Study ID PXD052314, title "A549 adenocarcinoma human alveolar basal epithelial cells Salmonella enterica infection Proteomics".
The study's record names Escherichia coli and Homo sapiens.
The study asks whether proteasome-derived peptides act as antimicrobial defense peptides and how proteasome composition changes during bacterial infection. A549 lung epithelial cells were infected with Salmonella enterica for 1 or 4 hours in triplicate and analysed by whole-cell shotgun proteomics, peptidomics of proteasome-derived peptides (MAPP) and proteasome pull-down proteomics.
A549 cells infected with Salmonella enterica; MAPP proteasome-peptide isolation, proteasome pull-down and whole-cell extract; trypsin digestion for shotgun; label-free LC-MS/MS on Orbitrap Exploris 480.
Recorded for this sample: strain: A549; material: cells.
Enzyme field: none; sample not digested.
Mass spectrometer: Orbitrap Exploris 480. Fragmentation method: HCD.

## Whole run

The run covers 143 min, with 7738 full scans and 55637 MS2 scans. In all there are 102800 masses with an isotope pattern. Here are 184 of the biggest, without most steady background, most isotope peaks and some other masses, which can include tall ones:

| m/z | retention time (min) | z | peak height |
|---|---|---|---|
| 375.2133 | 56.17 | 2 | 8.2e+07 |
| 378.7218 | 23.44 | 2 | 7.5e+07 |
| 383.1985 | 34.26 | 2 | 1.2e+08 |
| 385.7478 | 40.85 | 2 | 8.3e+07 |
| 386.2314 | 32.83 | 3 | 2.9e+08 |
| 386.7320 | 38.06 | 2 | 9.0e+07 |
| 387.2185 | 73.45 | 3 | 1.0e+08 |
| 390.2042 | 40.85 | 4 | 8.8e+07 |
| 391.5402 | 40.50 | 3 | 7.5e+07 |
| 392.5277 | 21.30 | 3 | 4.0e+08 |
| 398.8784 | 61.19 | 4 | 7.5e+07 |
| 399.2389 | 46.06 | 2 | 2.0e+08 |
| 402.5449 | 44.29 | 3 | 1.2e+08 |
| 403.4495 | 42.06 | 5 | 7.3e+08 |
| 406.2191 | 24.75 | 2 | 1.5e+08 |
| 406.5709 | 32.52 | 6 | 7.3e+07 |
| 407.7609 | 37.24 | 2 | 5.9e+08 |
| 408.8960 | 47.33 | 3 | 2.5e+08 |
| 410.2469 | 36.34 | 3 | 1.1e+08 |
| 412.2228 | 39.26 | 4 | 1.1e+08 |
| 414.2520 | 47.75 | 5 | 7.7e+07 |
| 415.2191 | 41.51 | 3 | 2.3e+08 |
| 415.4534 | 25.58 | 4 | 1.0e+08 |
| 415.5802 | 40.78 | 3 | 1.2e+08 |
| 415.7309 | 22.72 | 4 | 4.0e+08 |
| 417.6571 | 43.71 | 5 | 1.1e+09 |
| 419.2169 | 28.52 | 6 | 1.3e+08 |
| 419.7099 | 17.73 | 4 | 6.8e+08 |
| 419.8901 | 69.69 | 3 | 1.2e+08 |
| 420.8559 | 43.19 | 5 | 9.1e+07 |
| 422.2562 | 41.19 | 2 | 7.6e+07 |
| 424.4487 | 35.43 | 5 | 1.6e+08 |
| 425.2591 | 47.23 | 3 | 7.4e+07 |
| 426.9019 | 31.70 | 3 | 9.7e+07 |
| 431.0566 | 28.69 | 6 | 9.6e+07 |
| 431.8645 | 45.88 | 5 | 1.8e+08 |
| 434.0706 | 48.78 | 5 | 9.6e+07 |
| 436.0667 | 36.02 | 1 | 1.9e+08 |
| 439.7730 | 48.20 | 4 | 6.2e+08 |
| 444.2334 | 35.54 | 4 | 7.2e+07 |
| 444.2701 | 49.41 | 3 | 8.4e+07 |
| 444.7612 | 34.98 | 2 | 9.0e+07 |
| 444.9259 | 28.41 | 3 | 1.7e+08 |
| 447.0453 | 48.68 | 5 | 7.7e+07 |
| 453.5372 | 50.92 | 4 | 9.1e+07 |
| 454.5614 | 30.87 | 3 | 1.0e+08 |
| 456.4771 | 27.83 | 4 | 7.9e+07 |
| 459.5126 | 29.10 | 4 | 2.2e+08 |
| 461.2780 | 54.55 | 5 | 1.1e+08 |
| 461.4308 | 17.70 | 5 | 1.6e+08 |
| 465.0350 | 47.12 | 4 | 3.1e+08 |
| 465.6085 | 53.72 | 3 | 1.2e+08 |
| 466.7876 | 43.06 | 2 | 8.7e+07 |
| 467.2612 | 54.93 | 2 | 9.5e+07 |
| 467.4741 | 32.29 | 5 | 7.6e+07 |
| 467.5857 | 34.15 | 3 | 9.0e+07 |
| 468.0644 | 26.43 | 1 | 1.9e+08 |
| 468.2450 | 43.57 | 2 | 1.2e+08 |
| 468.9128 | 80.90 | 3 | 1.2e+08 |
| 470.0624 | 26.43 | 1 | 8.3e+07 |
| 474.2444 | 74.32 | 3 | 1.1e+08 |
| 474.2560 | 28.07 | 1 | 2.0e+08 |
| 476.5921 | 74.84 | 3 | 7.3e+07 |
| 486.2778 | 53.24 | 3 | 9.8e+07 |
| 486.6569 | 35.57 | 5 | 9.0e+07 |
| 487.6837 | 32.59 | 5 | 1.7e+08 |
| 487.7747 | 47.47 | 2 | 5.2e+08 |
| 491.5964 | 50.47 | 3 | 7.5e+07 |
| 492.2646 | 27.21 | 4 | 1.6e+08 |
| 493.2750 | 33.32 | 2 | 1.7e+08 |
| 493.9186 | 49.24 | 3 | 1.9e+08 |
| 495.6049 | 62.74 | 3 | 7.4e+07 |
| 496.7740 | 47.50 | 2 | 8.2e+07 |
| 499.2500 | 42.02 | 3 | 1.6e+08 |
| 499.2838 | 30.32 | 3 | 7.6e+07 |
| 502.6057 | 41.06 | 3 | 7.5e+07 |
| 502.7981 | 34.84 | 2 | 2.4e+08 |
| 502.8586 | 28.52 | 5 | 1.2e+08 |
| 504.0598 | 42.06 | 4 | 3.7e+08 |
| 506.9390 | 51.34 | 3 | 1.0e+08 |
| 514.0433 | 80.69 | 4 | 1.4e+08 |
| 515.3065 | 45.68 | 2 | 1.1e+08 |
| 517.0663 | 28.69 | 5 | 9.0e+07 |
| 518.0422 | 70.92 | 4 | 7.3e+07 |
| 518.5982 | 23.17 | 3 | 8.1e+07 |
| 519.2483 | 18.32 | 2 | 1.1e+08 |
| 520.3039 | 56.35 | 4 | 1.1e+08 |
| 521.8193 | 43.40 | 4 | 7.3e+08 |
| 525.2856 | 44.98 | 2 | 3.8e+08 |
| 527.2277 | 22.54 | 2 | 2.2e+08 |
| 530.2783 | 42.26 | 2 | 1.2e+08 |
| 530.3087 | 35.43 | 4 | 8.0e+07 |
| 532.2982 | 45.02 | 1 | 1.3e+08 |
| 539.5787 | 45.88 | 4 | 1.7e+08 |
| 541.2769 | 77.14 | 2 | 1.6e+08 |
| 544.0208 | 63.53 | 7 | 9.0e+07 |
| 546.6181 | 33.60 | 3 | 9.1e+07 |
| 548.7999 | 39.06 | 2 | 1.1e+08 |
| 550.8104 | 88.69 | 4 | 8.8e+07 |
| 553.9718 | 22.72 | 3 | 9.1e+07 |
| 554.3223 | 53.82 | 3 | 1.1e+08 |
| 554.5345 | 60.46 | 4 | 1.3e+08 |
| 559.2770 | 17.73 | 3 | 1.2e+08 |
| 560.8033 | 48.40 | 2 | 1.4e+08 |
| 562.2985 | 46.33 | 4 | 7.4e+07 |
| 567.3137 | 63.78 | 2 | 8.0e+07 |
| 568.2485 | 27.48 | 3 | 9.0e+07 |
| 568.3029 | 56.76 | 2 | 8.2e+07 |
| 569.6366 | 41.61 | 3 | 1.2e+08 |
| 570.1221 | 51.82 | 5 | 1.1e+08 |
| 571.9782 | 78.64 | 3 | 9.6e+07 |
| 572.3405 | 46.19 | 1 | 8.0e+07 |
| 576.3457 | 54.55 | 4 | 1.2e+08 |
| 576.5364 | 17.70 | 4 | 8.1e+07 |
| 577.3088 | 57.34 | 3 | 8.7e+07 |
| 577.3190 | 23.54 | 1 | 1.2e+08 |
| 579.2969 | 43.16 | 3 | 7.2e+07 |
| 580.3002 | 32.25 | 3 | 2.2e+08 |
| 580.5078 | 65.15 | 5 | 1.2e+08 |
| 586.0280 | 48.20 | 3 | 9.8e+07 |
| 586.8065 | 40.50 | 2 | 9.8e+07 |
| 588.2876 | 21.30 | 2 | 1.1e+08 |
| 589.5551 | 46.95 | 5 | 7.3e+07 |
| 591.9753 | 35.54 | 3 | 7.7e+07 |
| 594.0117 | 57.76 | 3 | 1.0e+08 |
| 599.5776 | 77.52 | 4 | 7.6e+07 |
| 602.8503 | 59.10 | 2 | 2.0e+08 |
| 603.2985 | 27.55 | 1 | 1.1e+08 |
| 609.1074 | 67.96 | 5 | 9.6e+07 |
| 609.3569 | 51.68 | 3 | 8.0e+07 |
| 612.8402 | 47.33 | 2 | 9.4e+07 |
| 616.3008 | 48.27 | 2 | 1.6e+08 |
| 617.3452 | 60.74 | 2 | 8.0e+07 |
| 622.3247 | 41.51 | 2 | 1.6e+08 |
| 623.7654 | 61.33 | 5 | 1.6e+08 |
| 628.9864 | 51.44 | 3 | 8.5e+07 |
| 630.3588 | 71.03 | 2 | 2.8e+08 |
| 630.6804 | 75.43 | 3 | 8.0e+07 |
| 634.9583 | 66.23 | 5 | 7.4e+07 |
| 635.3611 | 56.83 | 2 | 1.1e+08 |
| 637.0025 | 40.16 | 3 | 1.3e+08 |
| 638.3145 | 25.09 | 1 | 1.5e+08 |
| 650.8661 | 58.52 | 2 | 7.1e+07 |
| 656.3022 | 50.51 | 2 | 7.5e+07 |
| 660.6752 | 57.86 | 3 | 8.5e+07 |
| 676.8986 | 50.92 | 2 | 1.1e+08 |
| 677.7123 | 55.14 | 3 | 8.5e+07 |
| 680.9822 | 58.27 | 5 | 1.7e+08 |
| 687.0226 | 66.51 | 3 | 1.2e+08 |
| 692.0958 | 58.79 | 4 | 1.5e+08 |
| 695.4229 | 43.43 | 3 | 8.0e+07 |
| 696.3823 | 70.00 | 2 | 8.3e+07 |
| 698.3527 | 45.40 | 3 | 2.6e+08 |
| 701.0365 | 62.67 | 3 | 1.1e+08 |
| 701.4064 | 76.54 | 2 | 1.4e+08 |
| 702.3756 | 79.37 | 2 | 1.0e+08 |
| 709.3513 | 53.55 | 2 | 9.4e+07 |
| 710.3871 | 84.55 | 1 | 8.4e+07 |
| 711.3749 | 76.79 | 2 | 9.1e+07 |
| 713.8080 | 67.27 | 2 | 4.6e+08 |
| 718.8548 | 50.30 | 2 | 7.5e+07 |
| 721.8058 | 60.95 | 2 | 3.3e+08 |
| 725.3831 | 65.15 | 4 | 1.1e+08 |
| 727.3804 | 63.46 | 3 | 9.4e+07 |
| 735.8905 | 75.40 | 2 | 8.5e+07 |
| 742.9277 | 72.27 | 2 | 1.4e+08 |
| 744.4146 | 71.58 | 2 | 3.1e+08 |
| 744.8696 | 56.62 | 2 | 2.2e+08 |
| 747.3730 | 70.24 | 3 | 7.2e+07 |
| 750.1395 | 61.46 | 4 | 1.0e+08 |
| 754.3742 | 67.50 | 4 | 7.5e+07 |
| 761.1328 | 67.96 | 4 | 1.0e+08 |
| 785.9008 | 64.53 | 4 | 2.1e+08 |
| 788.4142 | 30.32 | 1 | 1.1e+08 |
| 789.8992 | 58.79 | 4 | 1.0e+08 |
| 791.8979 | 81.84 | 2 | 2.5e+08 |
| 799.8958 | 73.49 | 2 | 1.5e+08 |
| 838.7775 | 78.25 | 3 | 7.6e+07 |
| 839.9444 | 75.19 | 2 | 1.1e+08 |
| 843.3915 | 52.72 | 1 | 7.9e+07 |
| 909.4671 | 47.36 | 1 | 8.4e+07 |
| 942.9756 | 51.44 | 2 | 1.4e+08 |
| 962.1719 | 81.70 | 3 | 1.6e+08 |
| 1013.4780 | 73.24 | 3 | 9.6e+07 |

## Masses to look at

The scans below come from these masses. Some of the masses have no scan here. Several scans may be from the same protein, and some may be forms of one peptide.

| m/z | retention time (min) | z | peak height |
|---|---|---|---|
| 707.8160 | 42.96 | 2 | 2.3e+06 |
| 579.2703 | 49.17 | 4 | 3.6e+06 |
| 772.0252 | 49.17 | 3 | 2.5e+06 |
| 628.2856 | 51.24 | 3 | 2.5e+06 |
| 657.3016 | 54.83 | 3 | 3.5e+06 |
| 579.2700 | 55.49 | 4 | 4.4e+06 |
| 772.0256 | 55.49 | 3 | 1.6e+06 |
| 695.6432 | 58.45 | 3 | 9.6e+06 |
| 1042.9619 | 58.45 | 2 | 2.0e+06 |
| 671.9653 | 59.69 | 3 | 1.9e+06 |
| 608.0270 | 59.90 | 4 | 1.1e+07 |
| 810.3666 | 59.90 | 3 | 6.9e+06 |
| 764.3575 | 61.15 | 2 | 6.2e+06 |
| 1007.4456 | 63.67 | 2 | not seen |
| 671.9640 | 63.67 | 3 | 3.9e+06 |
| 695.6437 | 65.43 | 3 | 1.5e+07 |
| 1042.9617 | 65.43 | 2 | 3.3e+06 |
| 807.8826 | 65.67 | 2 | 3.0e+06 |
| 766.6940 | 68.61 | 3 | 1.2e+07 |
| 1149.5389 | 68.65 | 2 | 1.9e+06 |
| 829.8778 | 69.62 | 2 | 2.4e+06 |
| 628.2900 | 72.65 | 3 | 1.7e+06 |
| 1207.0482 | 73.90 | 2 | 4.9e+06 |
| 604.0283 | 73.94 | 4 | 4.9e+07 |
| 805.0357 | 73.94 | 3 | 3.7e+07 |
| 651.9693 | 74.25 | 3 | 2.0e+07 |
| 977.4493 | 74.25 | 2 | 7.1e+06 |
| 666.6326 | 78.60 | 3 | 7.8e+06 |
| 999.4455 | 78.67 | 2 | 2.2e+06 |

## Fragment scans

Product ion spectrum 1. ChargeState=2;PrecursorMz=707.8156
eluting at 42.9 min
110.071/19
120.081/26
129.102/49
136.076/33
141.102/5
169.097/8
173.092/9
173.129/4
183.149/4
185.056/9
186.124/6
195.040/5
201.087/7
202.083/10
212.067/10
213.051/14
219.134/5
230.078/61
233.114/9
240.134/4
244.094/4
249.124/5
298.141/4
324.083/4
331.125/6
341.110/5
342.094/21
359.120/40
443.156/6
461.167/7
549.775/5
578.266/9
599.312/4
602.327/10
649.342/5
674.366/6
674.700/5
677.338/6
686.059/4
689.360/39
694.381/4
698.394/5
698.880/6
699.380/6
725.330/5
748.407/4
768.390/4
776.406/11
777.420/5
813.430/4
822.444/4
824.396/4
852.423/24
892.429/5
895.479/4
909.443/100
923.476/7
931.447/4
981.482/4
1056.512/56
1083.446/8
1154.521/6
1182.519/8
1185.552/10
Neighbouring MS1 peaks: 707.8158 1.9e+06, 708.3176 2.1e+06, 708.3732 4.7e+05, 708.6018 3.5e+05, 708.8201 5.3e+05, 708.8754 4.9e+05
Peptide: DNEFGYSNRVVD
Posterior probability: 99%
From: Glyceraldehyde-3-phosphate dehydrogenase (GAPDH, P04406)
Assignments:
120.081 Imm-F
136.076 Imm-Y
202.083 a(2)
212.067 b(2)-H2O
213.051 b(2)-NH3
230.078 b(2)
233.114 y(2)
244.094 internal-NE
331.125 a(3)
341.110 b(3)-H2O
342.094 b(3)-NH3
359.120 b(3)
602.327 y(5)
689.360 y(6)
852.423 y(7)
909.443 y(8)
1056.512 y(9)
1083.446 b(9)
1154.521 a(10)
1182.519 b(10)
1185.552 y(10)

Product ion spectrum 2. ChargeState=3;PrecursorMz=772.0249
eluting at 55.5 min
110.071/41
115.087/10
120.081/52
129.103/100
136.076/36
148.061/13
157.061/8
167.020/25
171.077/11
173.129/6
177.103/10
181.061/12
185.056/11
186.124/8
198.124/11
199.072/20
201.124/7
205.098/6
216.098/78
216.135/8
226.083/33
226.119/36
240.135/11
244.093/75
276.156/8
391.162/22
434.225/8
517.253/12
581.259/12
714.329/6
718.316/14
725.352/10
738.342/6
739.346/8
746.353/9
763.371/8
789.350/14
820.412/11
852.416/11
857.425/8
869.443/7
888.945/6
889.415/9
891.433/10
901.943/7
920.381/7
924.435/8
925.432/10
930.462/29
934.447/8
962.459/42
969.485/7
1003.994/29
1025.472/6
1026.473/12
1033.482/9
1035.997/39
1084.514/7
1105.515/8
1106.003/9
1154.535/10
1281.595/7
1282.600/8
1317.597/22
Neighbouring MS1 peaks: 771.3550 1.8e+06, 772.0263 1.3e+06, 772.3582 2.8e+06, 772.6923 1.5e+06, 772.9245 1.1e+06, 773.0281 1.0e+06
Peptide: NEFGYSNRVVDLMAHM(ox)ASKE
Posterior probability: 99%
From: Glyceraldehyde-3-phosphate dehydrogenase (GAPDH, P04406)
Assignments:
110.071 Imm-H
120.081 Imm-F
136.076 Imm-Y
148.061 y(1)
177.103 internal-FG-CO
198.124 internal-SK-H2O
205.098 internal-FG
216.098 a(2)
216.135 internal-SK
226.083 b(2)-H2O
244.093 b(2)
276.156 y(2)
391.162 b(3)
434.225 y(4)
517.253 y(9)(2+)
581.259 y(5)
718.316 y(6)
763.371 b(13)(2+)
789.350 y(7)
820.412 y(15)-CH4SO(2+)
852.416 y(15)(2+)
925.432 y(16)-NH3(2+)
930.462 y(17)-CH4SO(2+)
962.459 y(17)(2+)
969.485 y(9)-CH4SO
1003.994 y(18)-CH4SO(2+)
1033.482 y(9)
1035.997 y(18)(2+)
1084.514 y(10)-CH4SO
1281.595 b(11)
1282.600 b(11) 13C

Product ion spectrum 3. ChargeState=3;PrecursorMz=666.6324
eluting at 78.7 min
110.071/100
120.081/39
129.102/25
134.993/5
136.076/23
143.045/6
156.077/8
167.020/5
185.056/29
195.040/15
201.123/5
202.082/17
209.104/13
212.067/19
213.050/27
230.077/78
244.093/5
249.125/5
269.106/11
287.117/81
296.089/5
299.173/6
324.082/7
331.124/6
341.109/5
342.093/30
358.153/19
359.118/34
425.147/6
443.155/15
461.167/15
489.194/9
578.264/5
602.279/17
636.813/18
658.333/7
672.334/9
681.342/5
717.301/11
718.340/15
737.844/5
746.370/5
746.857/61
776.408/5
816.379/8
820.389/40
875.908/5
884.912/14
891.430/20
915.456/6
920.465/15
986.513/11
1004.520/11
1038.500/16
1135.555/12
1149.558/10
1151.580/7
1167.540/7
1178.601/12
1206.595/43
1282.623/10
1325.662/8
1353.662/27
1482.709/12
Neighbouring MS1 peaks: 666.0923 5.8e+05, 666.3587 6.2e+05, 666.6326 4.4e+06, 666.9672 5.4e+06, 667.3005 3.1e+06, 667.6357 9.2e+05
Against scan 1, this peptide measures about 583.26 Da heavier. The peaks in common include that scan's b(2) and b(3). Shifted by that mass: scan 1's y(2) to 816.379 (y(7) here).
Peptide: DNEFGYSNRVVDLMAHM
Posterior probability: 99%
From: Glyceraldehyde-3-phosphate dehydrogenase (GAPDH, P04406)
Assignments:
110.071 Imm-H
120.081 Imm-F
136.076 Imm-Y
202.082 a(2)
209.104 internal-AH
212.067 b(2)-H2O
213.050 b(2)-NH3
230.077 b(2)
244.093 internal-NE
269.106 y(2)-H2O
287.117 y(2)
331.124 a(3)
341.109 b(3)-H2O
342.093 b(3)-NH3
358.153 y(3)
359.118 b(3)
489.194 y(4)
602.279 y(5)
636.813 y(11)(2+)
717.301 y(6)
718.340 y(12)(2+)
737.844 y(13)-H2O(2+)
746.857 y(13)(2+)
816.379 y(7)
820.389 y(14)(2+)
875.908 y(15)-H2O(2+)
884.912 y(15)(2+)

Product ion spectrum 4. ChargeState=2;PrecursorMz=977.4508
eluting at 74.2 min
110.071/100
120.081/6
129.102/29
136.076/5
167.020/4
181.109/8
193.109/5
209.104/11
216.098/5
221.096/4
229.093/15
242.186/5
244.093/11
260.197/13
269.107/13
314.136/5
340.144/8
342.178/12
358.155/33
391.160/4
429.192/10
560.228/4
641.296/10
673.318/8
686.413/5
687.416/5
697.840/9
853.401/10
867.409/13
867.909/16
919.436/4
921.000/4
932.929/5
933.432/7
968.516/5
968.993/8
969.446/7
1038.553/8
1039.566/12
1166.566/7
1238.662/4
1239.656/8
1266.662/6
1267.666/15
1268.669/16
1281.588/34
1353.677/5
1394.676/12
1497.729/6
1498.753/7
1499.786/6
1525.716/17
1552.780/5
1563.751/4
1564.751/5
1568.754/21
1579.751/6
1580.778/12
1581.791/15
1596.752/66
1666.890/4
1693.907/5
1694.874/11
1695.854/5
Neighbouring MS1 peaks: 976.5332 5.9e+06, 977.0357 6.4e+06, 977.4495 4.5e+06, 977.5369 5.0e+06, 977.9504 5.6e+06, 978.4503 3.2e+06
Compared with scan 2, this peptide measures about 360.17 Da lighter. Shared peaks include scan 2's b(2), b(3) and b(11). Moved by the same mass: that scan's y(5) to 221.096 (y(2) here), y(6) to 358.155 (y(3) here), y(7) to 429.192 (y(4) here), y(9) to 673.318 (y(6) here).
Peptide: NEFGYSNRVVDLMAHMA
Posterior probability: 99%
From: Glyceraldehyde-3-phosphate dehydrogenase (GAPDH, P04406)
Assignments:
110.071 Imm-H
120.081 Imm-F
136.076 Imm-Y
181.109 internal-AH-CO
209.104 internal-AH
216.098 a(2)
221.096 y(2)
244.093 b(2)
269.107 internal-HM
340.144 y(3)-H2O
358.155 y(3)
391.160 b(3)
429.192 y(4)
560.228 y(5)
641.296 b(11)(2+)
673.318 y(6)
697.840 b(12)(2+)
867.409 b(15)(2+)
867.909 b(15)(2+) 13C
932.929 b(16)(2+)
933.432 b(16)(2+) 13C
1166.566 b(10)
1281.588 b(11)
1394.676 b(12)
1525.716 b(13)
1563.751 y(14)
1564.751 y(14) 13C
1568.754 a(14)
1596.752 b(14)

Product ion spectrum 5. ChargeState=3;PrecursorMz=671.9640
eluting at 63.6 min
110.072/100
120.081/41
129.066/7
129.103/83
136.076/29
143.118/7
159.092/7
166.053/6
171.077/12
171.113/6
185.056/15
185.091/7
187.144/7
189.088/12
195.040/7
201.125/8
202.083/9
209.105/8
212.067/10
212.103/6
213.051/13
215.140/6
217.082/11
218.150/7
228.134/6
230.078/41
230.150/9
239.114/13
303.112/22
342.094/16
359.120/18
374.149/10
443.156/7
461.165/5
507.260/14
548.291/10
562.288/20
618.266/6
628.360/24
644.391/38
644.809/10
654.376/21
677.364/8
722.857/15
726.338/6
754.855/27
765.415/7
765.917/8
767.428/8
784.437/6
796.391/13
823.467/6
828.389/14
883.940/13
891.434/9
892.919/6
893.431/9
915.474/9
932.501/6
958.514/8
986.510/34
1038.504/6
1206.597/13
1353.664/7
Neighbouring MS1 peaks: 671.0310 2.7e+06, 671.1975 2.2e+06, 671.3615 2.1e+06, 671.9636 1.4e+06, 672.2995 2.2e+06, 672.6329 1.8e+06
Relative to scan 3, the neutral mass is about 15.99 Da heavier. The peaks in common include that scan's b(2) and b(3). Shifted by that mass, divided by the ion's charge: scan 3's y(2) to 303.112, y(3) to 374.149, y(5) to 618.266, y(11)(2+) to 644.809, y(12)(2+) to 726.338.
Peptide: DNEFGYSNRVVDLMAHM(ox)
Posterior probability: 99%
From: Glyceraldehyde-3-phosphate dehydrogenase (GAPDH, P04406)
Assignments:
110.072 Imm-H
120.081 Imm-F
136.076 Imm-Y
166.053 y(1)
202.083 a(2)
209.105 internal-AH
212.067 b(2)-H2O
213.051 b(2)-NH3
230.078 b(2)
239.114 y(2)-CH4SO
303.112 y(2)
342.094 b(3)-NH3
359.120 b(3)
374.149 y(3)
618.266 y(5)
644.809 y(11)(2+)
722.857 y(13)-CH4SO(2+)
726.338 y(12)(2+)
754.855 y(13)(2+)
796.391 y(14)-CH4SO(2+)
828.389 y(14)(2+)
892.919 y(15)(2+)

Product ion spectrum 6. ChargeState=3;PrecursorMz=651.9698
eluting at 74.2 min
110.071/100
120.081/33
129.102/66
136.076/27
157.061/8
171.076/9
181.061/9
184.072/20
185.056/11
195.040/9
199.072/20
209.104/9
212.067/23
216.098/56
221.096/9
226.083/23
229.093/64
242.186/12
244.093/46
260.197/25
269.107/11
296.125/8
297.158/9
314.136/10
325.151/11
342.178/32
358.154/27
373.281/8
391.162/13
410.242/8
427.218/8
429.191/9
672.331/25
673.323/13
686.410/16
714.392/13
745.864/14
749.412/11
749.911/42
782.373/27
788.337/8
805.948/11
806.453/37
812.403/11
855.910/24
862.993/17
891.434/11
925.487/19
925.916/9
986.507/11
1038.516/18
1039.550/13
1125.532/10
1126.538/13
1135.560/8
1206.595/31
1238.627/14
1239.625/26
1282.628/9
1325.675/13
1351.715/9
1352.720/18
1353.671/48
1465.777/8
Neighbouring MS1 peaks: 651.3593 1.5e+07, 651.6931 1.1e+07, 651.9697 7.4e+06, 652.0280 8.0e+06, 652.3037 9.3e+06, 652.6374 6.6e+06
Same neutral mass as scan 4, at another charge and at about the same time. Recurring here: that scan's b(2), b(3), y(2), y(3), y(4) and y(6).
Peptide: NEFGYSNRVVDLMAHMA
Posterior probability: 99%
From: Glyceraldehyde-3-phosphate dehydrogenase (GAPDH, P04406)
Assignments:
110.071 Imm-H
120.081 Imm-F
136.076 Imm-Y
216.098 a(2)
221.096 y(2)
226.083 b(2)-H2O
244.093 b(2)
358.154 y(3)
391.162 b(3)
429.191 y(4)
672.331 y(12)(2+)
673.323 y(6)
782.373 y(14)(2+)
788.337 y(7)
855.910 y(15)(2+)

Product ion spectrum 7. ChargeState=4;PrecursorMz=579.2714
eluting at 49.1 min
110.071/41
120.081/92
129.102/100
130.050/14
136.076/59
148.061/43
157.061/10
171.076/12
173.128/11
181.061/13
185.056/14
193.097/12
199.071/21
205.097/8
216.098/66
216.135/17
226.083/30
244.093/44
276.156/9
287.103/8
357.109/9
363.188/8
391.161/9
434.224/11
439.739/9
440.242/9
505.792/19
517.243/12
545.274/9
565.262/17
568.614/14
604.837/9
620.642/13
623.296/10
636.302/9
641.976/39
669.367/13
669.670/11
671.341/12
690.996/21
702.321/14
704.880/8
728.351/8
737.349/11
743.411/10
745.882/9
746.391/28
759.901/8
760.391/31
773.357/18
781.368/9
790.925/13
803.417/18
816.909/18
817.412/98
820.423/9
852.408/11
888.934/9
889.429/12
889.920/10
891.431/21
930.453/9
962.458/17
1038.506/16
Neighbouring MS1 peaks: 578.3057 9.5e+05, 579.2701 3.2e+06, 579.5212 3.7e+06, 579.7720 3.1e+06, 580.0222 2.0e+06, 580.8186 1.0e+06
Same neutral mass as scan 2, in a different charge state, but 6 min earlier. A modification may sit on another residue here, which would move the fragments between the two sites. The peaks in common include scan 2's b(2), b(3), y(1), y(2), y(4), y(9)(2+), y(15)(2+) and y(17)(2+).
Peptide: NEFGYSNRVVDLM(ox)AHMASKE
Posterior probability: 99%
From: Glyceraldehyde-3-phosphate dehydrogenase (GAPDH, P04406)
Assignments:
110.071 Imm-H
120.081 Imm-F
130.050 y(1)-H2O
136.076 Imm-Y
148.061 y(1)
205.097 internal-FG
216.098 a(2)
216.135 internal-SK
226.083 b(2)-H2O
244.093 b(2)
276.156 y(2)
363.188 y(3)
391.161 b(3)
434.224 y(4)
517.243 y(9)(2+)
565.262 y(5)
568.614 y(15)(3+)
641.976 y(17)(3+)
690.996 y(18)(3+)
702.321 y(6)
773.357 y(7)
852.408 y(15)(2+)
930.453 y(17)-CH4SO(2+)
962.458 y(17)(2+)

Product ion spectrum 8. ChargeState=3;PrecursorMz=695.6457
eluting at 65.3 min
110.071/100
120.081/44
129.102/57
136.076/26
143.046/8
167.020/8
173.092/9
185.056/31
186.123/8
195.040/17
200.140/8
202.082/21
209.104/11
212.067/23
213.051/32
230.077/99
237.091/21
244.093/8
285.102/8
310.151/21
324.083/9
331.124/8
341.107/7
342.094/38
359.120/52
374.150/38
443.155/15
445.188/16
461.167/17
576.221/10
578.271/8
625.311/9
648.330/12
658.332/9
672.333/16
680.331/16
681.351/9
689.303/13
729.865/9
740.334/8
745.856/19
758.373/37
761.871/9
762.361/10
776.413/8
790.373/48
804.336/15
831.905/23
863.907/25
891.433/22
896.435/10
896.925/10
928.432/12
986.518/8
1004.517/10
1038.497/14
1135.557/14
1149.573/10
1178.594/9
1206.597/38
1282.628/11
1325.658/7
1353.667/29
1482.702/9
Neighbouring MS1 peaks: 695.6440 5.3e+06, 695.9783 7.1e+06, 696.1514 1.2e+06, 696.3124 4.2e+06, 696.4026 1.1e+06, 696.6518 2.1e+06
Relative to scan 5, this peptide measures about 71.05 Da heavier. Shared peaks include scan 5's b(2) and b(3). Shifted by that mass, divided by the ion's charge: that scan's y(1) to 237.091 (y(2) here), y(2) to 374.150 (y(3) here), y(3) to 445.188 (y(4) here), y(11)(2+) to 680.331 (y(12)(2+) here), y(13)(2+) to 790.373 (y(14)(2+) here).
Peptide: DNEFGYSNRVVDLMAHM(ox)A
Posterior probability: 99%
From: Glyceraldehyde-3-phosphate dehydrogenase (GAPDH, P04406)
Assignments:
110.071 Imm-H
120.081 Imm-F
136.076 Imm-Y
173.092 y(2)-CH4SO
202.082 a(2)
209.104 internal-AH
212.067 b(2)-H2O
213.051 b(2)-NH3
230.077 b(2)
237.091 y(2)
244.093 internal-NE
285.102 internal-HM(ox)
310.151 y(3)-CH4SO
331.124 a(3)
341.107 b(3)-H2O
342.094 b(3)-NH3
359.120 b(3)
374.150 y(3)
445.188 y(4)
625.311 y(6)-CH4SO
648.330 y(12)-CH4SO(2+)
680.331 y(12)(2+)
758.373 y(14)-CH4SO(2+)
790.373 y(14)(2+)
804.336 y(7)
831.905 y(15)-CH4SO(2+)
863.907 y(15)(2+)
896.435 y(16)-CH4SO(2+)
928.432 y(16)(2+)

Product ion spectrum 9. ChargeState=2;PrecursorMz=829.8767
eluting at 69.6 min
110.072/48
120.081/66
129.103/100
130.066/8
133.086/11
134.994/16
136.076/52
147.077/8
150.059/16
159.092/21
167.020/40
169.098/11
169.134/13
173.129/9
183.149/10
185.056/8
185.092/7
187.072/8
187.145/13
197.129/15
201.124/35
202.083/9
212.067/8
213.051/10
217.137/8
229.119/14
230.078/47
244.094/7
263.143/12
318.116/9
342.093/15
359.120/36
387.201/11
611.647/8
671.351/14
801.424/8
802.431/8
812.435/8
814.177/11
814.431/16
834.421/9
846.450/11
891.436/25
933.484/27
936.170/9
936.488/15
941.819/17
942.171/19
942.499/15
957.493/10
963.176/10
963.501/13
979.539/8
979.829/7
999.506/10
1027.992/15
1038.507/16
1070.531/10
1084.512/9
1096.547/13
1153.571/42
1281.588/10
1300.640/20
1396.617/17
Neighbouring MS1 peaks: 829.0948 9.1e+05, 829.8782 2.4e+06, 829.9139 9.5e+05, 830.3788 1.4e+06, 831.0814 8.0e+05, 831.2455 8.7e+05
Against scan 1, the neutral mass is about 244.12 Da heavier. Shared peaks include that scan's b(2) and b(3). Moved by the same mass: scan 1's y(5) to 846.450 (y(7) here), y(6) to 933.484 (y(8) here), y(7) to 1096.547 (y(9) here), y(8) to 1153.571 (y(10) here), y(9) to 1300.640 (y(11) here).
Peptide: DNEFGYSNRVVDLM
Posterior probability: 99%
From: Glyceraldehyde-3-phosphate dehydrogenase (GAPDH, P04406)
Assignments:
120.081 Imm-F
136.076 Imm-Y
150.059 y(1)
202.083 a(2)
212.067 b(2)-H2O
213.051 b(2)-NH3
230.078 b(2)
263.143 y(2)
342.093 b(3)-NH3
359.120 b(3)
846.450 y(7)
933.484 y(8)
1096.547 y(9)
1153.571 y(10)
1281.588 b(11)
1300.640 y(11)
1396.617 b(12)

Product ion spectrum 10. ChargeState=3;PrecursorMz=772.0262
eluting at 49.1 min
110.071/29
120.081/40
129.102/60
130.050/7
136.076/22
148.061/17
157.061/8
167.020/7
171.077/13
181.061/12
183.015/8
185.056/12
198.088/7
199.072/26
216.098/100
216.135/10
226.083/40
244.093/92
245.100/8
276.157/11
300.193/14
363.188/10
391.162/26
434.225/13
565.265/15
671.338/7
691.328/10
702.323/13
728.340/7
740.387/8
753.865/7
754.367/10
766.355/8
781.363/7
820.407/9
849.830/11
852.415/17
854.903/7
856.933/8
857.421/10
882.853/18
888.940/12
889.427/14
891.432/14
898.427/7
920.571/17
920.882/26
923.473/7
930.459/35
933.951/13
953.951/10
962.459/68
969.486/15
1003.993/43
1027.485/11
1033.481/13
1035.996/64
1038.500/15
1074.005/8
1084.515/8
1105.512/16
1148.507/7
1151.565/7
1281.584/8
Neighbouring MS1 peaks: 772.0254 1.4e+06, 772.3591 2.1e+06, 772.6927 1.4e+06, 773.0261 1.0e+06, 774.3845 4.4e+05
The same neutral mass as scan 7, in a different charge state and at about the same time. The peaks in common include scan 7's y(1), y(2), y(3), y(4), y(5), y(6), y(15)(2+) and y(17)(2+).
Peptide: NEFGYSNRVVDLM(ox)AHMASKE
Posterior probability: 99%
From: Glyceraldehyde-3-phosphate dehydrogenase (GAPDH, P04406)
Assignments:
110.071 Imm-H
120.081 Imm-F
130.050 y(1)-H2O
136.076 Imm-Y
148.061 y(1)
216.098 a(2)
216.135 internal-SK
226.083 b(2)-H2O
244.093 b(2)
276.157 y(2)
363.188 y(3)
391.162 b(3)
434.225 y(4)
565.265 y(5)
702.323 y(6)
766.355 prec-NH3(3+)
852.415 y(15)(2+)
930.459 y(17)-CH4SO(2+)
933.951 y(16)(2+)
953.951 y(17)-NH3(2+)
962.459 y(17)(2+)
969.486 y(9)-CH4SO
1003.993 y(18)-CH4SO(2+)
1027.485 y(18)-NH3(2+)
1033.481 y(9)
1035.996 y(18)(2+)
1084.515 y(10)-CH4SO
1148.507 y(10)
1281.584 b(11)

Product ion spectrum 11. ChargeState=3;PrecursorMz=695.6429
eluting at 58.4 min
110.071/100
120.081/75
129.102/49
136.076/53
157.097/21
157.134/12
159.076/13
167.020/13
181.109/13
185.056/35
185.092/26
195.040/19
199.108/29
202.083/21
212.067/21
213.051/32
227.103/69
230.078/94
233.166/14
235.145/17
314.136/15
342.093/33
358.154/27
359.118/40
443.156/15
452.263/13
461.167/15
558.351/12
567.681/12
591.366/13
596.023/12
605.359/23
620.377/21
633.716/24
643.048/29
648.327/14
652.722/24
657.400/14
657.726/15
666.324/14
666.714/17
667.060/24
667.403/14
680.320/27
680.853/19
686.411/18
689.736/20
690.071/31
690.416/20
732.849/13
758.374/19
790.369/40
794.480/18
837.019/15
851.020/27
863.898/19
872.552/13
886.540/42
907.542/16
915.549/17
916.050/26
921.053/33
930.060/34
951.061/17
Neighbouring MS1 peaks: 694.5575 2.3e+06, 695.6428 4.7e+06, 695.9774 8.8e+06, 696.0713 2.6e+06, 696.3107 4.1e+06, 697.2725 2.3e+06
The same precursor as scan 8, but 7 min earlier. A modification may sit on another residue here, which would move the fragments between the two sites. Recurring here: scan 8's b(2), b(3), y(12)(2+), y(14)(2+) and y(15)(2+).
Peptide: DNEFGYSNRVVDLM(ox)AHMA
Posterior probability: 85%
From: Glyceraldehyde-3-phosphate dehydrogenase (GAPDH, P04406)
Assignments:
110.071 Imm-H
120.081 Imm-F
136.076 Imm-Y
202.083 a(2)
212.067 b(2)-H2O
213.051 b(2)-NH3
230.078 b(2)
342.093 b(3)-NH3
358.154 y(3)
359.118 b(3)
648.327 y(12)-CH4SO(2+)
680.320 y(12)(2+)
758.374 y(14)-CH4SO(2+)
790.369 y(14)(2+)
863.898 y(15)(2+)

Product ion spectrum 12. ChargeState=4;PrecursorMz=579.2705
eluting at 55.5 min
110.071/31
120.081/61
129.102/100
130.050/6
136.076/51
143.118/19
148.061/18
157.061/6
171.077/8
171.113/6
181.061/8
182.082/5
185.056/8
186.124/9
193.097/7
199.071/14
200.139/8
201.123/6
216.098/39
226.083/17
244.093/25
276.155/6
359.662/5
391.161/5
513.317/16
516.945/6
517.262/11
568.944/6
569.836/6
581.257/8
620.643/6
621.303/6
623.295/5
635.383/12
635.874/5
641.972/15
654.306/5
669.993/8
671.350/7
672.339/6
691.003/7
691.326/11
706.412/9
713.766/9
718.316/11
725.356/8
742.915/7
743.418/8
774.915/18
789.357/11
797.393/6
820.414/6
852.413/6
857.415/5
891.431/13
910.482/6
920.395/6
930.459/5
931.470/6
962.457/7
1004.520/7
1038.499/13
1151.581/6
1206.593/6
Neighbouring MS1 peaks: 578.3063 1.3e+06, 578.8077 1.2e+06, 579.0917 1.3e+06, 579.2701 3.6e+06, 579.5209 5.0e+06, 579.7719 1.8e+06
The same neutral mass as scan 2, at another charge and at about the same time. Shared peaks include that scan's b(3), y(1), y(2), y(5), y(6), y(7), y(15)(2+) and y(17)(2+).
Peptide: NEFGYSNRVVDLMAHM(ox)ASKE
Posterior probability: 90%
From: Glyceraldehyde-3-phosphate dehydrogenase (GAPDH, P04406)
Assignments:
110.071 Imm-H
120.081 Imm-F
130.050 y(1)-H2O
136.076 Imm-Y
148.061 y(1)
216.098 a(2)
226.083 b(2)-H2O
244.093 b(2)
276.155 y(2)
359.662 y(6)(2+)
391.161 b(3)
517.262 y(5)-CH4SO
581.257 y(5)
641.972 y(17)(3+)
718.316 y(6)
725.356 y(7)-CH4SO
789.357 y(7)
820.414 y(15)-CH4SO(2+)
852.413 y(15)(2+)
920.395 y(8)
930.459 y(17)-CH4SO(2+)
962.457 y(17)(2+)

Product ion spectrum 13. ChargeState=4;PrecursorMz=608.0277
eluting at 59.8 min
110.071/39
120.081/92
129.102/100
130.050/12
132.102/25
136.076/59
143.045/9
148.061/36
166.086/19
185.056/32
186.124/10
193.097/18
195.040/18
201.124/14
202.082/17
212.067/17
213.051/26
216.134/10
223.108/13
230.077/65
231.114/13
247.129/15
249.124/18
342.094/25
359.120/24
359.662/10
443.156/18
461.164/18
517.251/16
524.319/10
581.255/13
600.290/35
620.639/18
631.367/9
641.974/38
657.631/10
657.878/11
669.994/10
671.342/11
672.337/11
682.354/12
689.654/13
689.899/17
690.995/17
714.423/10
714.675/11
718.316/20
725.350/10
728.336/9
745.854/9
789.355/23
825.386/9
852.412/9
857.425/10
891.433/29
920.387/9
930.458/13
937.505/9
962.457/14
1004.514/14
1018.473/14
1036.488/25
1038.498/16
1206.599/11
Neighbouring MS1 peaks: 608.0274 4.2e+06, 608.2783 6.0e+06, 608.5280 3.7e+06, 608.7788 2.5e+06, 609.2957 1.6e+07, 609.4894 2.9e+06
Relative to scan 10, the neutral mass is about 115.02 Da heavier. The peaks in common include that scan's y(1), y(15)(2+) and y(17)(2+). Shifted by that mass: that scan's b(2) to 359.120 (b(3) here).
Peptide: DNEFGYSNRVVDLMAHM(ox)ASKE
Posterior probability: 99%
From: Glyceraldehyde-3-phosphate dehydrogenase (GAPDH, P04406)
Assignments:
110.071 Imm-H
120.081 Imm-F
130.050 y(1)-H2O
136.076 Imm-Y
148.061 y(1)
202.082 a(2)
212.067 b(2)-H2O
213.051 b(2)-NH3
216.134 internal-SK
230.077 b(2)
342.094 b(3)-NH3
359.120 b(3)
359.662 y(6)(2+)
581.255 y(5)
641.974 y(17)(3+)
690.995 y(18)(3+)
718.316 y(6)
789.355 y(7)
852.412 y(15)(2+)
930.458 y(17)-CH4SO(2+)
962.457 y(17)(2+)

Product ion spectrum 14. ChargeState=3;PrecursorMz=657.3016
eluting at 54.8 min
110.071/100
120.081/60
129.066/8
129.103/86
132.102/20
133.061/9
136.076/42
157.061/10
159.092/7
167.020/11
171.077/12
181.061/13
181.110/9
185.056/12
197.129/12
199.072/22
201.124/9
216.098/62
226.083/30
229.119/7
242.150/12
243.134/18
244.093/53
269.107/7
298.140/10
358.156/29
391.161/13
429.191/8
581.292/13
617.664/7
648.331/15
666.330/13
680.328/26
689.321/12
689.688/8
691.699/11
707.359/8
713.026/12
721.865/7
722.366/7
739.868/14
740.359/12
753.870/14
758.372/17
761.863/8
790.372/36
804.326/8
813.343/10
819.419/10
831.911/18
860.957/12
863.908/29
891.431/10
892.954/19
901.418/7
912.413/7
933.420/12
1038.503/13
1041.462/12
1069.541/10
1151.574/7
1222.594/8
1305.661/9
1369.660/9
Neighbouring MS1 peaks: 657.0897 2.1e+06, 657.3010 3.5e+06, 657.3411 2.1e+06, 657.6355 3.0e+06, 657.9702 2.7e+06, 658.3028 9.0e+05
Against scan 6, this peptide measures about 16.00 Da heavier. The peaks in common include that scan's b(2), b(3), y(3) and y(4). Shifted by that mass, divided by the ion's charge: that scan's y(12)(2+) to 680.328, y(14)(2+) to 790.372, y(15)(2+) to 863.908.
Peptide: NEFGYSNRVVDLM(ox)AHMA
Posterior probability: 99%
From: Glyceraldehyde-3-phosphate dehydrogenase (GAPDH, P04406)
Assignments:
110.071 Imm-H
120.081 Imm-F
136.076 Imm-Y
201.124 internal-DL-CO
216.098 a(2)
226.083 b(2)-H2O
229.119 internal-DL
244.093 b(2)
269.107 internal-HM
358.156 y(3)
391.161 b(3)
429.191 y(4)
648.331 y(12)-CH4SO(2+)
680.328 y(12)(2+)
758.372 y(14)-CH4SO(2+)
761.863 y(13)(2+)
790.372 y(14)(2+)
831.911 y(15)-CH4SO(2+)
863.908 y(15)(2+)

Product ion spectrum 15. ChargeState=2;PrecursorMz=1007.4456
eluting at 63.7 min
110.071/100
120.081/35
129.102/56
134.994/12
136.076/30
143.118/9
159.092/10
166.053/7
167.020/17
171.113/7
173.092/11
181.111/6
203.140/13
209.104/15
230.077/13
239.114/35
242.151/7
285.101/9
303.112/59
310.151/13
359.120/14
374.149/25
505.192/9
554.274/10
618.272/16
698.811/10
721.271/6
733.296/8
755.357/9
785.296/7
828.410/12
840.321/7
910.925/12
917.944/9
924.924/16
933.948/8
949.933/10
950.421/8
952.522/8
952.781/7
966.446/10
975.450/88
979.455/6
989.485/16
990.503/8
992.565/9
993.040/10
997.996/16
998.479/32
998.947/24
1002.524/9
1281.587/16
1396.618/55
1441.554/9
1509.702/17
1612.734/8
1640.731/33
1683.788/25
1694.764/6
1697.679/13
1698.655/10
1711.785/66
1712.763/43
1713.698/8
The same neutral mass as scan 5, at another charge and at about the same time. Shared peaks include scan 5's b(2), b(3), y(1), y(2), y(3) and y(5).
Peptide: DNEFGYSNRVVDLMAHM(ox)
Posterior probability: 99%
From: Glyceraldehyde-3-phosphate dehydrogenase (GAPDH, P04406)
Assignments:
110.071 Imm-H
120.081 Imm-F
136.076 Imm-Y
166.053 y(1)
181.111 internal-AH-CO
209.104 internal-AH
230.077 b(2)
239.114 y(2)-CH4SO
285.101 y(2)-H2O
303.112 y(2)
310.151 y(3)-CH4SO
359.120 b(3)
374.149 y(3)
505.192 y(4)
554.274 y(5)-CH4SO
618.272 y(5)
698.811 b(12)(2+)
733.296 y(6)
755.357 b(13)(2+)
924.924 b(16)(2+)
949.933 y(16)(2+)
975.450 prec-CH4SO(2+)
998.947 prec-NH3(2+)
1281.587 b(11)
1396.618 b(12)
1509.702 b(13)
1612.734 a(14)
1640.731 b(14)
1683.788 a(15)
1694.764 b(15)-NH3
1711.785 b(15)

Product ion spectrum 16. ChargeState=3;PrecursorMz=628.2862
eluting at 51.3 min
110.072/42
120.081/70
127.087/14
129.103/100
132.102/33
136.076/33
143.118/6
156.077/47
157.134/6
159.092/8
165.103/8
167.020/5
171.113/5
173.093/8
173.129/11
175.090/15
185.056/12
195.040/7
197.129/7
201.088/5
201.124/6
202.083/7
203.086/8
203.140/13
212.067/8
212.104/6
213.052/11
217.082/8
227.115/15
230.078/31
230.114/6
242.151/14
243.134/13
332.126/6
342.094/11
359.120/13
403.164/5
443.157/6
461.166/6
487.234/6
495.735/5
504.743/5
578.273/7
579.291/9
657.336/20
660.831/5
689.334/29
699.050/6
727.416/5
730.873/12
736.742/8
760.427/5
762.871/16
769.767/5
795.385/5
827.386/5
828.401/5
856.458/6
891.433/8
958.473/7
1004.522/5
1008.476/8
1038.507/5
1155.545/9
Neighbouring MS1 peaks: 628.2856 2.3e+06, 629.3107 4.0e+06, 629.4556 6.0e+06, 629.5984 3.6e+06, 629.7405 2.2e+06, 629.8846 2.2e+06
Against scan 5, this peptide measures about 131.03 Da lighter. Shared peaks include that scan's b(2) and b(3). Moved by the same mass, divided by the ion's charge: scan 5's y(5) to 487.234 (y(4) here), y(11)(2+) to 579.291 (y(10)(2+) here), y(12)(2+) to 660.831 (y(11)(2+) here), y(13)(2+) to 689.334 (y(12)(2+) here), y(14)(2+) to 762.871 (y(13)(2+) here).
Peptide: DNEFGYSNRVVDLM(ox)AH
Posterior probability: 99%
From: Glyceraldehyde-3-phosphate dehydrogenase (GAPDH, P04406)
Assignments:
110.072 Imm-H
120.081 Imm-F
136.076 Imm-Y
156.077 y(1)
202.083 a(2)
212.067 b(2)-H2O
213.052 b(2)-NH3
227.115 y(2)
230.078 b(2)
342.094 b(3)-NH3
359.120 b(3)
487.234 y(4)
579.291 y(10)(2+)
657.336 y(12)-CH4SO(2+)
660.831 y(11)(2+)
689.334 y(12)(2+)
730.873 y(13)-CH4SO(2+)
762.871 y(13)(2+)
827.386 y(14)(2+)

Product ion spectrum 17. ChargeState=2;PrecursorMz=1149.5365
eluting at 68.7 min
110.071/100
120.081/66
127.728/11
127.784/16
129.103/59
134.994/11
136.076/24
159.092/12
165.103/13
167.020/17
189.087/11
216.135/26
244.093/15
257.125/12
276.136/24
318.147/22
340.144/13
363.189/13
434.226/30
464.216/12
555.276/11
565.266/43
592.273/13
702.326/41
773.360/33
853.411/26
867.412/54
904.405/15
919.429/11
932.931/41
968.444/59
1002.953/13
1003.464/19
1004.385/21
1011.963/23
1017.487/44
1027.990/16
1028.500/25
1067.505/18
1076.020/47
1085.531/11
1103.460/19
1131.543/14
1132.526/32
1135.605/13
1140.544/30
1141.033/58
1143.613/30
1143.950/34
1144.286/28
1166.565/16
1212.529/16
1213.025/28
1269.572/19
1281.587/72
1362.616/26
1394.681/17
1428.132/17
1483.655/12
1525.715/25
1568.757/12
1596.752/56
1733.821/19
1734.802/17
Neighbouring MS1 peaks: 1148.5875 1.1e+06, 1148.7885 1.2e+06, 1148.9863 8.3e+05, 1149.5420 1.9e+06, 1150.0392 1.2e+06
Relative to scan 2, this peptide measures about 15.99 Da lighter. Recurring here: scan 2's b(2), b(11) and y(4). Moved by the same mass, divided by the ion's charge: scan 2's y(5) to 565.266, y(6) to 702.326, y(7) to 773.360, y(9) to 1017.487, y(18)(2+) to 1027.990.
Peptide: NEFGYSNRVVDLMAHMASKE
Posterior probability: 99%
From: Glyceraldehyde-3-phosphate dehydrogenase (GAPDH, P04406)
Assignments:
110.071 Imm-H
120.081 Imm-F
136.076 Imm-Y
216.135 internal-SK
244.093 b(2)
340.144 internal-MAH
363.189 y(3)
434.226 y(4)
565.266 y(5)
702.326 y(6)
773.360 y(7)
867.412 b(15)(2+)
904.405 y(8)
932.931 b(16)(2+)
968.444 b(17)(2+)
1002.953 b(18)-H2O(2+)
1003.464 b(18)-NH3(2+)
1011.963 b(18)(2+)
1017.487 y(9)
1027.990 y(18)(2+)
1028.500 y(18)(2+) 13C
1067.505 b(9)
1076.020 b(19)(2+)
1132.526 y(10)
1140.544 prec-H2O(2+)
1141.033 prec-NH3(2+)
1166.565 b(10)
1281.587 b(11)
1394.681 b(12)
1525.715 b(13)
1568.757 a(14)
1596.752 b(14)
1733.821 b(15)

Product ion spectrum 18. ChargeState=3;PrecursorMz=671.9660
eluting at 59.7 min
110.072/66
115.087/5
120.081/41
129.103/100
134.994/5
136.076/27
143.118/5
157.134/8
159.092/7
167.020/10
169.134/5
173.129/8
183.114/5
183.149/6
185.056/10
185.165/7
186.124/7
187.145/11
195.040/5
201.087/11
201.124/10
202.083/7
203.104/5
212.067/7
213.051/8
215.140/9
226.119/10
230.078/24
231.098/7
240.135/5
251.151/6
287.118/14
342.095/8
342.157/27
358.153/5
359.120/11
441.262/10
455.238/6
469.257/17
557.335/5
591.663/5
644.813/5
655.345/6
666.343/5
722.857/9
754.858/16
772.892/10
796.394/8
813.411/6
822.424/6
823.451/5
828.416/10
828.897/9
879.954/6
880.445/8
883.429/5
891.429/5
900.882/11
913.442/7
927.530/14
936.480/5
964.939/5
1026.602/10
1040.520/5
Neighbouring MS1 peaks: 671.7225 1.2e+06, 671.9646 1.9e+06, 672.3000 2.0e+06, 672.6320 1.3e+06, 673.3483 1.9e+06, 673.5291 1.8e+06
The same precursor as scan 5, but 4 min earlier. A modification may sit on another residue here, which would move the fragments between the two sites. The peaks in common include that scan's b(2), b(3), y(11)(2+) and y(13)(2+).
Peptide: DNEFGYSNRVVDLM(ox)AHM
Posterior probability: 90%
From: Glyceraldehyde-3-phosphate dehydrogenase (GAPDH, P04406)
Assignments:
110.072 Imm-H
120.081 Imm-F
136.076 Imm-Y
202.083 a(2)
212.067 b(2)-H2O
213.051 b(2)-NH3
230.078 b(2)
287.118 y(2)
342.095 b(3)-NH3
358.153 y(3)
359.120 b(3)
644.813 y(11)(2+)
722.857 y(13)-CH4SO(2+)
754.858 y(13)(2+)

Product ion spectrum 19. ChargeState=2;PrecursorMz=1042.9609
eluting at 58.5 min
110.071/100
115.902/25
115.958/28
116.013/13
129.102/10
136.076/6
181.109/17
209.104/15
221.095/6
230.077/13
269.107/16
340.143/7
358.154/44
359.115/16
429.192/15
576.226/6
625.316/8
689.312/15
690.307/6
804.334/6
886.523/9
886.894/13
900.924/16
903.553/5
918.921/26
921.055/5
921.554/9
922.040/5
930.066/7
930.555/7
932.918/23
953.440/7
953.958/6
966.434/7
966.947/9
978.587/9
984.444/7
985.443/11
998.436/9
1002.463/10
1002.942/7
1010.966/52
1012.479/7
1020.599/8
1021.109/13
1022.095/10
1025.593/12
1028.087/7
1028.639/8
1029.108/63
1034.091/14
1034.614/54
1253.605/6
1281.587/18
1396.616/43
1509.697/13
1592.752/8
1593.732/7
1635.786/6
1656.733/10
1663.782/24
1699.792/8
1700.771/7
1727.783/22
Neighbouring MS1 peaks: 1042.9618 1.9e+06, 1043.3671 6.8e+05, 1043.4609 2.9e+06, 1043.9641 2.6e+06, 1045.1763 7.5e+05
Against scan 15, the neutral mass is about 71.03 Da heavier. The peaks in common include that scan's b(2), b(11), b(12) and b(13). Moved by the same mass, divided by the ion's charge: scan 15's y(4) to 576.226 (y(5) here), y(5) to 689.312 (y(6) here), y(6) to 804.334 (y(7) here), y(16)(2+) to 985.443 (y(17)(2+) here).
Peptide: DNEFGYSNRVVDLM(ox)AHMA
Posterior probability: 99%
From: Glyceraldehyde-3-phosphate dehydrogenase (GAPDH, P04406)
Assignments:
110.071 Imm-H
136.076 Imm-Y
181.109 internal-AH-CO
209.104 internal-AH
221.095 y(2)
230.077 b(2)
269.107 internal-HM
340.143 y(3)-H2O
358.154 y(3)
429.192 y(4)
576.226 y(5)
625.316 y(6)-CH4SO
689.312 y(6)
804.334 y(7)
932.918 b(16)(2+)
985.443 y(17)(2+)
998.436 b(17)(2+)
1010.966 prec-CH4SO(2+)
1281.587 b(11)
1396.616 b(12)
1509.697 b(13)
1656.733 b(14)
1663.782 b(15)-CH4SO
1727.783 b(15)

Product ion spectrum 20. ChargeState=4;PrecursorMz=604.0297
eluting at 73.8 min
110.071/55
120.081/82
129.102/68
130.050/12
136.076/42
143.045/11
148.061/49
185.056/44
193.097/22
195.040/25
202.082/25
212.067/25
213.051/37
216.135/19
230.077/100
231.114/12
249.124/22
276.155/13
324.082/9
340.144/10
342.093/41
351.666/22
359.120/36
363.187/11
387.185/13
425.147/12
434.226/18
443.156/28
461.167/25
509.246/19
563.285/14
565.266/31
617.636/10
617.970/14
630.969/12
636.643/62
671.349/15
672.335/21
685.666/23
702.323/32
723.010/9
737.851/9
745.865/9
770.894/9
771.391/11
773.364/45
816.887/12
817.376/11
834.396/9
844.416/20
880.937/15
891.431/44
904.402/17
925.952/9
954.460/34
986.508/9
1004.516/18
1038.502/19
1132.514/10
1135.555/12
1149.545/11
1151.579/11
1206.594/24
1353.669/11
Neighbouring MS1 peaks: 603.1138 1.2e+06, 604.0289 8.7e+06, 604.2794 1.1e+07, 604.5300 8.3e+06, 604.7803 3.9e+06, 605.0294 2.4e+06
Against scan 13, this peptide measures about 15.99 Da lighter. Shared peaks include that scan's b(2), b(3) and y(1). Shifted by that mass, divided by the ion's charge: scan 13's y(5) to 565.266, y(6) to 702.323, y(6)(2+) to 351.666, y(7) to 773.364, y(15)(2+) to 844.416.
Peptide: DNEFGYSNRVVDLMAHMASKE
Posterior probability: 99%
From: Glyceraldehyde-3-phosphate dehydrogenase (GAPDH, P04406)
Assignments:
110.071 Imm-H
120.081 Imm-F
130.050 y(1)-H2O
136.076 Imm-Y
148.061 y(1)
202.082 a(2)
212.067 b(2)-H2O
213.051 b(2)-NH3
216.135 internal-SK
230.077 b(2)
276.155 y(2)
340.144 internal-MAH
342.093 b(3)-NH3
351.666 y(6)(2+)
359.120 b(3)
363.187 y(3)
387.185 y(7)(2+)
434.226 y(4)
509.246 y(9)(2+)
563.285 y(15)(3+)
565.266 y(5)
617.636 y(16)(3+)
617.970 y(16)(3+) 13C
636.643 y(17)(3+)
685.666 y(18)(3+)
702.323 y(6)
773.364 y(7)
844.416 y(15)(2+)
904.402 y(8)
925.952 y(16)(2+)
954.460 y(17)(2+)
1132.514 y(10)
1149.545 y(20)(2+)

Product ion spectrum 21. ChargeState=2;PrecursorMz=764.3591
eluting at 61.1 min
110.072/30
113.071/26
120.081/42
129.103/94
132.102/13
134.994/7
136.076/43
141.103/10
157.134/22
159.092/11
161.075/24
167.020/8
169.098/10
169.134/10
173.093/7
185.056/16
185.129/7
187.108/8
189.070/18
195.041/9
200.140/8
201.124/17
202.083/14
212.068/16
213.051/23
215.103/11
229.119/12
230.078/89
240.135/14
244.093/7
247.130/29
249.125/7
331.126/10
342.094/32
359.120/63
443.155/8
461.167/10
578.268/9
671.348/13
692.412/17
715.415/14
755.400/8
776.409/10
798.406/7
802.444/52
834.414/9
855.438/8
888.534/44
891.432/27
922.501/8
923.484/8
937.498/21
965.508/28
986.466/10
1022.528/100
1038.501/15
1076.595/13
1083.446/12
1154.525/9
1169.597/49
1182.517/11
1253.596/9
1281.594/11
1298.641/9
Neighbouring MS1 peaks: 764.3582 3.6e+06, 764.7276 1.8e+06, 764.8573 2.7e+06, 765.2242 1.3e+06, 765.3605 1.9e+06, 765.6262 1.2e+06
Relative to scan 1, the neutral mass is about 113.09 Da heavier. The peaks in common include scan 1's b(2), b(3), b(9) and b(10). Moved by the same mass: scan 1's y(5) to 715.415 (y(6) here), y(6) to 802.444 (y(7) here), y(7) to 965.508 (y(8) here), y(8) to 1022.528 (y(9) here), y(9) to 1169.597 (y(10) here).
Peptide: DNEFGYSNRVVDL
Posterior probability: 99%
From: Glyceraldehyde-3-phosphate dehydrogenase (GAPDH, P04406)
Assignments:
120.081 Imm-F
132.102 y(1)
136.076 Imm-Y
187.108 internal-VD-CO
202.083 a(2)
212.068 b(2)-H2O
213.051 b(2)-NH3
215.103 internal-VD
229.119 y(2)-H2O
230.078 b(2)
244.093 internal-NE
247.130 y(2)
331.126 a(3)
342.094 b(3)-NH3
359.120 b(3)
715.415 y(6)
802.444 y(7)
965.508 y(8)
1022.528 y(9)
1083.446 b(9)
1154.525 a(10)
1169.597 y(10)
1182.517 b(10)
1253.596 a(11)
1281.594 b(11)
1298.641 y(11)

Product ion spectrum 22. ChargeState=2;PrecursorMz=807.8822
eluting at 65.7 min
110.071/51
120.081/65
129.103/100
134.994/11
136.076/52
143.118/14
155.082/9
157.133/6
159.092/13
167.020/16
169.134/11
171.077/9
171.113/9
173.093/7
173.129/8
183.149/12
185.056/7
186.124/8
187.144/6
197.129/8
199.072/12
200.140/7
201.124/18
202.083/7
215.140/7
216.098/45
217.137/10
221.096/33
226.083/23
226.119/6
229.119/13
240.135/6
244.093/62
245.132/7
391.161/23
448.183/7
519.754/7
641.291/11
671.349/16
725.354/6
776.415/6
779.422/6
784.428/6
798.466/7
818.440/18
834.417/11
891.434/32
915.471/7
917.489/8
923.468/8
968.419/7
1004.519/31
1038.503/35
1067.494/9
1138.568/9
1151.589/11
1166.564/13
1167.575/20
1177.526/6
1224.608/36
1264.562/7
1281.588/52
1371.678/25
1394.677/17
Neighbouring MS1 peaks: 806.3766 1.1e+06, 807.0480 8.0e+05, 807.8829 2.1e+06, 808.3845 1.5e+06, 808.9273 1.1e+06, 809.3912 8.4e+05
Compared with scan 4, this peptide measures about 339.14 Da lighter. The peaks in common include that scan's b(2), b(3), b(10), b(11), b(11)(2+), b(12) and y(2). Moved by the same mass: scan 4's y(14) to 1224.608 (y(11) here).
Peptide: NEFGYSNRVVDLMA
Posterior probability: 99%
From: Glyceraldehyde-3-phosphate dehydrogenase (GAPDH, P04406)
Assignments:
120.081 Imm-F
136.076 Imm-Y
201.124 internal-DL-CO
202.083 internal-SN
216.098 a(2)
217.137 internal-LM-CO
221.096 y(2)
226.083 b(2)-H2O
229.119 internal-DL
244.093 b(2)
245.132 internal-LM
391.161 b(3)
448.183 b(4)
641.291 b(11)(2+)
917.489 y(8)
968.419 b(8)
1004.519 y(9)
1067.494 b(9)
1138.568 a(10)
1166.564 b(10)
1167.575 y(10)
1224.608 y(11)
1264.562 b(11)-NH3
1281.588 b(11)
1371.678 y(12)
1394.677 b(12)

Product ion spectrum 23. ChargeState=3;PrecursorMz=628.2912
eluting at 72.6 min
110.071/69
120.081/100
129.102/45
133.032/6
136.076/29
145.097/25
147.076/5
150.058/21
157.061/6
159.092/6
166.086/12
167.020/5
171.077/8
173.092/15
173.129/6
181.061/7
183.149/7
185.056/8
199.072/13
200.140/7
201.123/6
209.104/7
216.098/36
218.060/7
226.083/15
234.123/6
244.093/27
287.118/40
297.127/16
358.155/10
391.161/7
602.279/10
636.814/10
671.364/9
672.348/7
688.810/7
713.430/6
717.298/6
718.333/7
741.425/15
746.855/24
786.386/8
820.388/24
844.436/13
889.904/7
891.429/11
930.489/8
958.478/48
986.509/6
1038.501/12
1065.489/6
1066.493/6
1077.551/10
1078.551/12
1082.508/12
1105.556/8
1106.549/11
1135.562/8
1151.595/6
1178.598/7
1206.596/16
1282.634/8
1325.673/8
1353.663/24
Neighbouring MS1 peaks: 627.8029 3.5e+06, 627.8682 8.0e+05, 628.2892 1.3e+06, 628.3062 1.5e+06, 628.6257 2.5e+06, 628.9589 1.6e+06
Relative to scan 4, the neutral mass is about 71.04 Da lighter. The peaks in common include scan 4's b(2) and b(3). Shifted by that mass: that scan's y(2) to 150.058 (y(1) here), y(3) to 287.118 (y(2) here), y(4) to 358.155 (y(3) here), y(6) to 602.279 (y(5) here).
Peptide: NEFGYSNRVVDLMAHM
Posterior probability: 99%
From: Glyceraldehyde-3-phosphate dehydrogenase (GAPDH, P04406)
Assignments:
110.071 Imm-H
120.081 Imm-F
136.076 Imm-Y
150.058 y(1)
209.104 internal-AH
216.098 a(2)
226.083 b(2)-H2O
244.093 b(2)
287.118 y(2)
358.155 y(3)
391.161 b(3)
602.279 y(5)
636.814 y(11)(2+)
717.298 y(6)
746.855 y(13)(2+)
820.388 y(14)(2+)
Probable co-eluting peptide: TADARLLCNFM/2 at m/z 627.80, with b(2) 173.092, y(2) 297.127, b(7) 741.425, b(8) 844.436, b(9) 958.478, y(9) 1082.508

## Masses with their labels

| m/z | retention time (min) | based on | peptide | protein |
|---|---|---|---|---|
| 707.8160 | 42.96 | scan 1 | DNEFGYSNRVVD | GAPDH |
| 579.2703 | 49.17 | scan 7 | NEFGYSNRVVDLM(ox)AHMASKE | GAPDH |
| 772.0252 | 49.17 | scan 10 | NEFGYSNRVVDLM(ox)AHMASKE | GAPDH |
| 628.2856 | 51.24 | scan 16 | DNEFGYSNRVVDLM(ox)AH | GAPDH |
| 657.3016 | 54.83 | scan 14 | NEFGYSNRVVDLM(ox)AHMA | GAPDH |
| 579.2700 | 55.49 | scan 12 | NEFGYSNRVVDLMAHM(ox)ASKE | GAPDH |
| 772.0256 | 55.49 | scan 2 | NEFGYSNRVVDLMAHM(ox)ASKE | GAPDH |
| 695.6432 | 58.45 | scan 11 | DNEFGYSNRVVDLM(ox)AHMA | GAPDH |
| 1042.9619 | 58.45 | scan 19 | DNEFGYSNRVVDLM(ox)AHMA | GAPDH |
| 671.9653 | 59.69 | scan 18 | DNEFGYSNRVVDLM(ox)AHM | GAPDH |
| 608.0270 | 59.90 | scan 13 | DNEFGYSNRVVDLMAHM(ox)ASKE | GAPDH |
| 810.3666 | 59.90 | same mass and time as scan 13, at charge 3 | DNEFGYSNRVVDLMAHM(ox)ASKE | GAPDH |
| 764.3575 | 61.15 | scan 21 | DNEFGYSNRVVDL | GAPDH |
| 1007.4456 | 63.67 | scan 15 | DNEFGYSNRVVDLMAHM(ox) | GAPDH |
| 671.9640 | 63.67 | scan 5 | DNEFGYSNRVVDLMAHM(ox) | GAPDH |
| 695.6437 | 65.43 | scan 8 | DNEFGYSNRVVDLMAHM(ox)A | GAPDH |
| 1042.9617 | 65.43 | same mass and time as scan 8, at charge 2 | DNEFGYSNRVVDLMAHM(ox)A | GAPDH |
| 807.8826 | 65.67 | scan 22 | NEFGYSNRVVDLMA | GAPDH |
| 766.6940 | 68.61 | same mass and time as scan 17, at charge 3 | NEFGYSNRVVDLMAHMASKE | GAPDH |
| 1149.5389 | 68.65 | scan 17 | NEFGYSNRVVDLMAHMASKE | GAPDH |
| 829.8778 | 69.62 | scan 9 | DNEFGYSNRVVDLM | GAPDH |
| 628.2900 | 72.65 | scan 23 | NEFGYSNRVVDLMAHM | GAPDH |
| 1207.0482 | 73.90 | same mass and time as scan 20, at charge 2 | DNEFGYSNRVVDLMAHMASKE | GAPDH |
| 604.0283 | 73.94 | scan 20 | DNEFGYSNRVVDLMAHMASKE | GAPDH |
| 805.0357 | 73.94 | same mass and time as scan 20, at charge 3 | DNEFGYSNRVVDLMAHMASKE | GAPDH |
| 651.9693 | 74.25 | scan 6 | NEFGYSNRVVDLMAHMA | GAPDH |
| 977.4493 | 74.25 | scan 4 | NEFGYSNRVVDLMAHMA | GAPDH |
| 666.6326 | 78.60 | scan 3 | DNEFGYSNRVVDLMAHM | GAPDH |
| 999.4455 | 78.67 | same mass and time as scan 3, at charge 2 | DNEFGYSNRVVDLMAHM | GAPDH |

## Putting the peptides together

- Scans 1, 2, 3, 4, 5, 6, 7, 8, 9, 10, 11, 12, 13, 14, 15, 16, 17, 18, 19, 20, 21, 22 and 23: 11 peptides of Glyceraldehyde-3-phosphate dehydrogenase (GAPDH, P04406). These scans cover residues 315-335 of its 335 residues.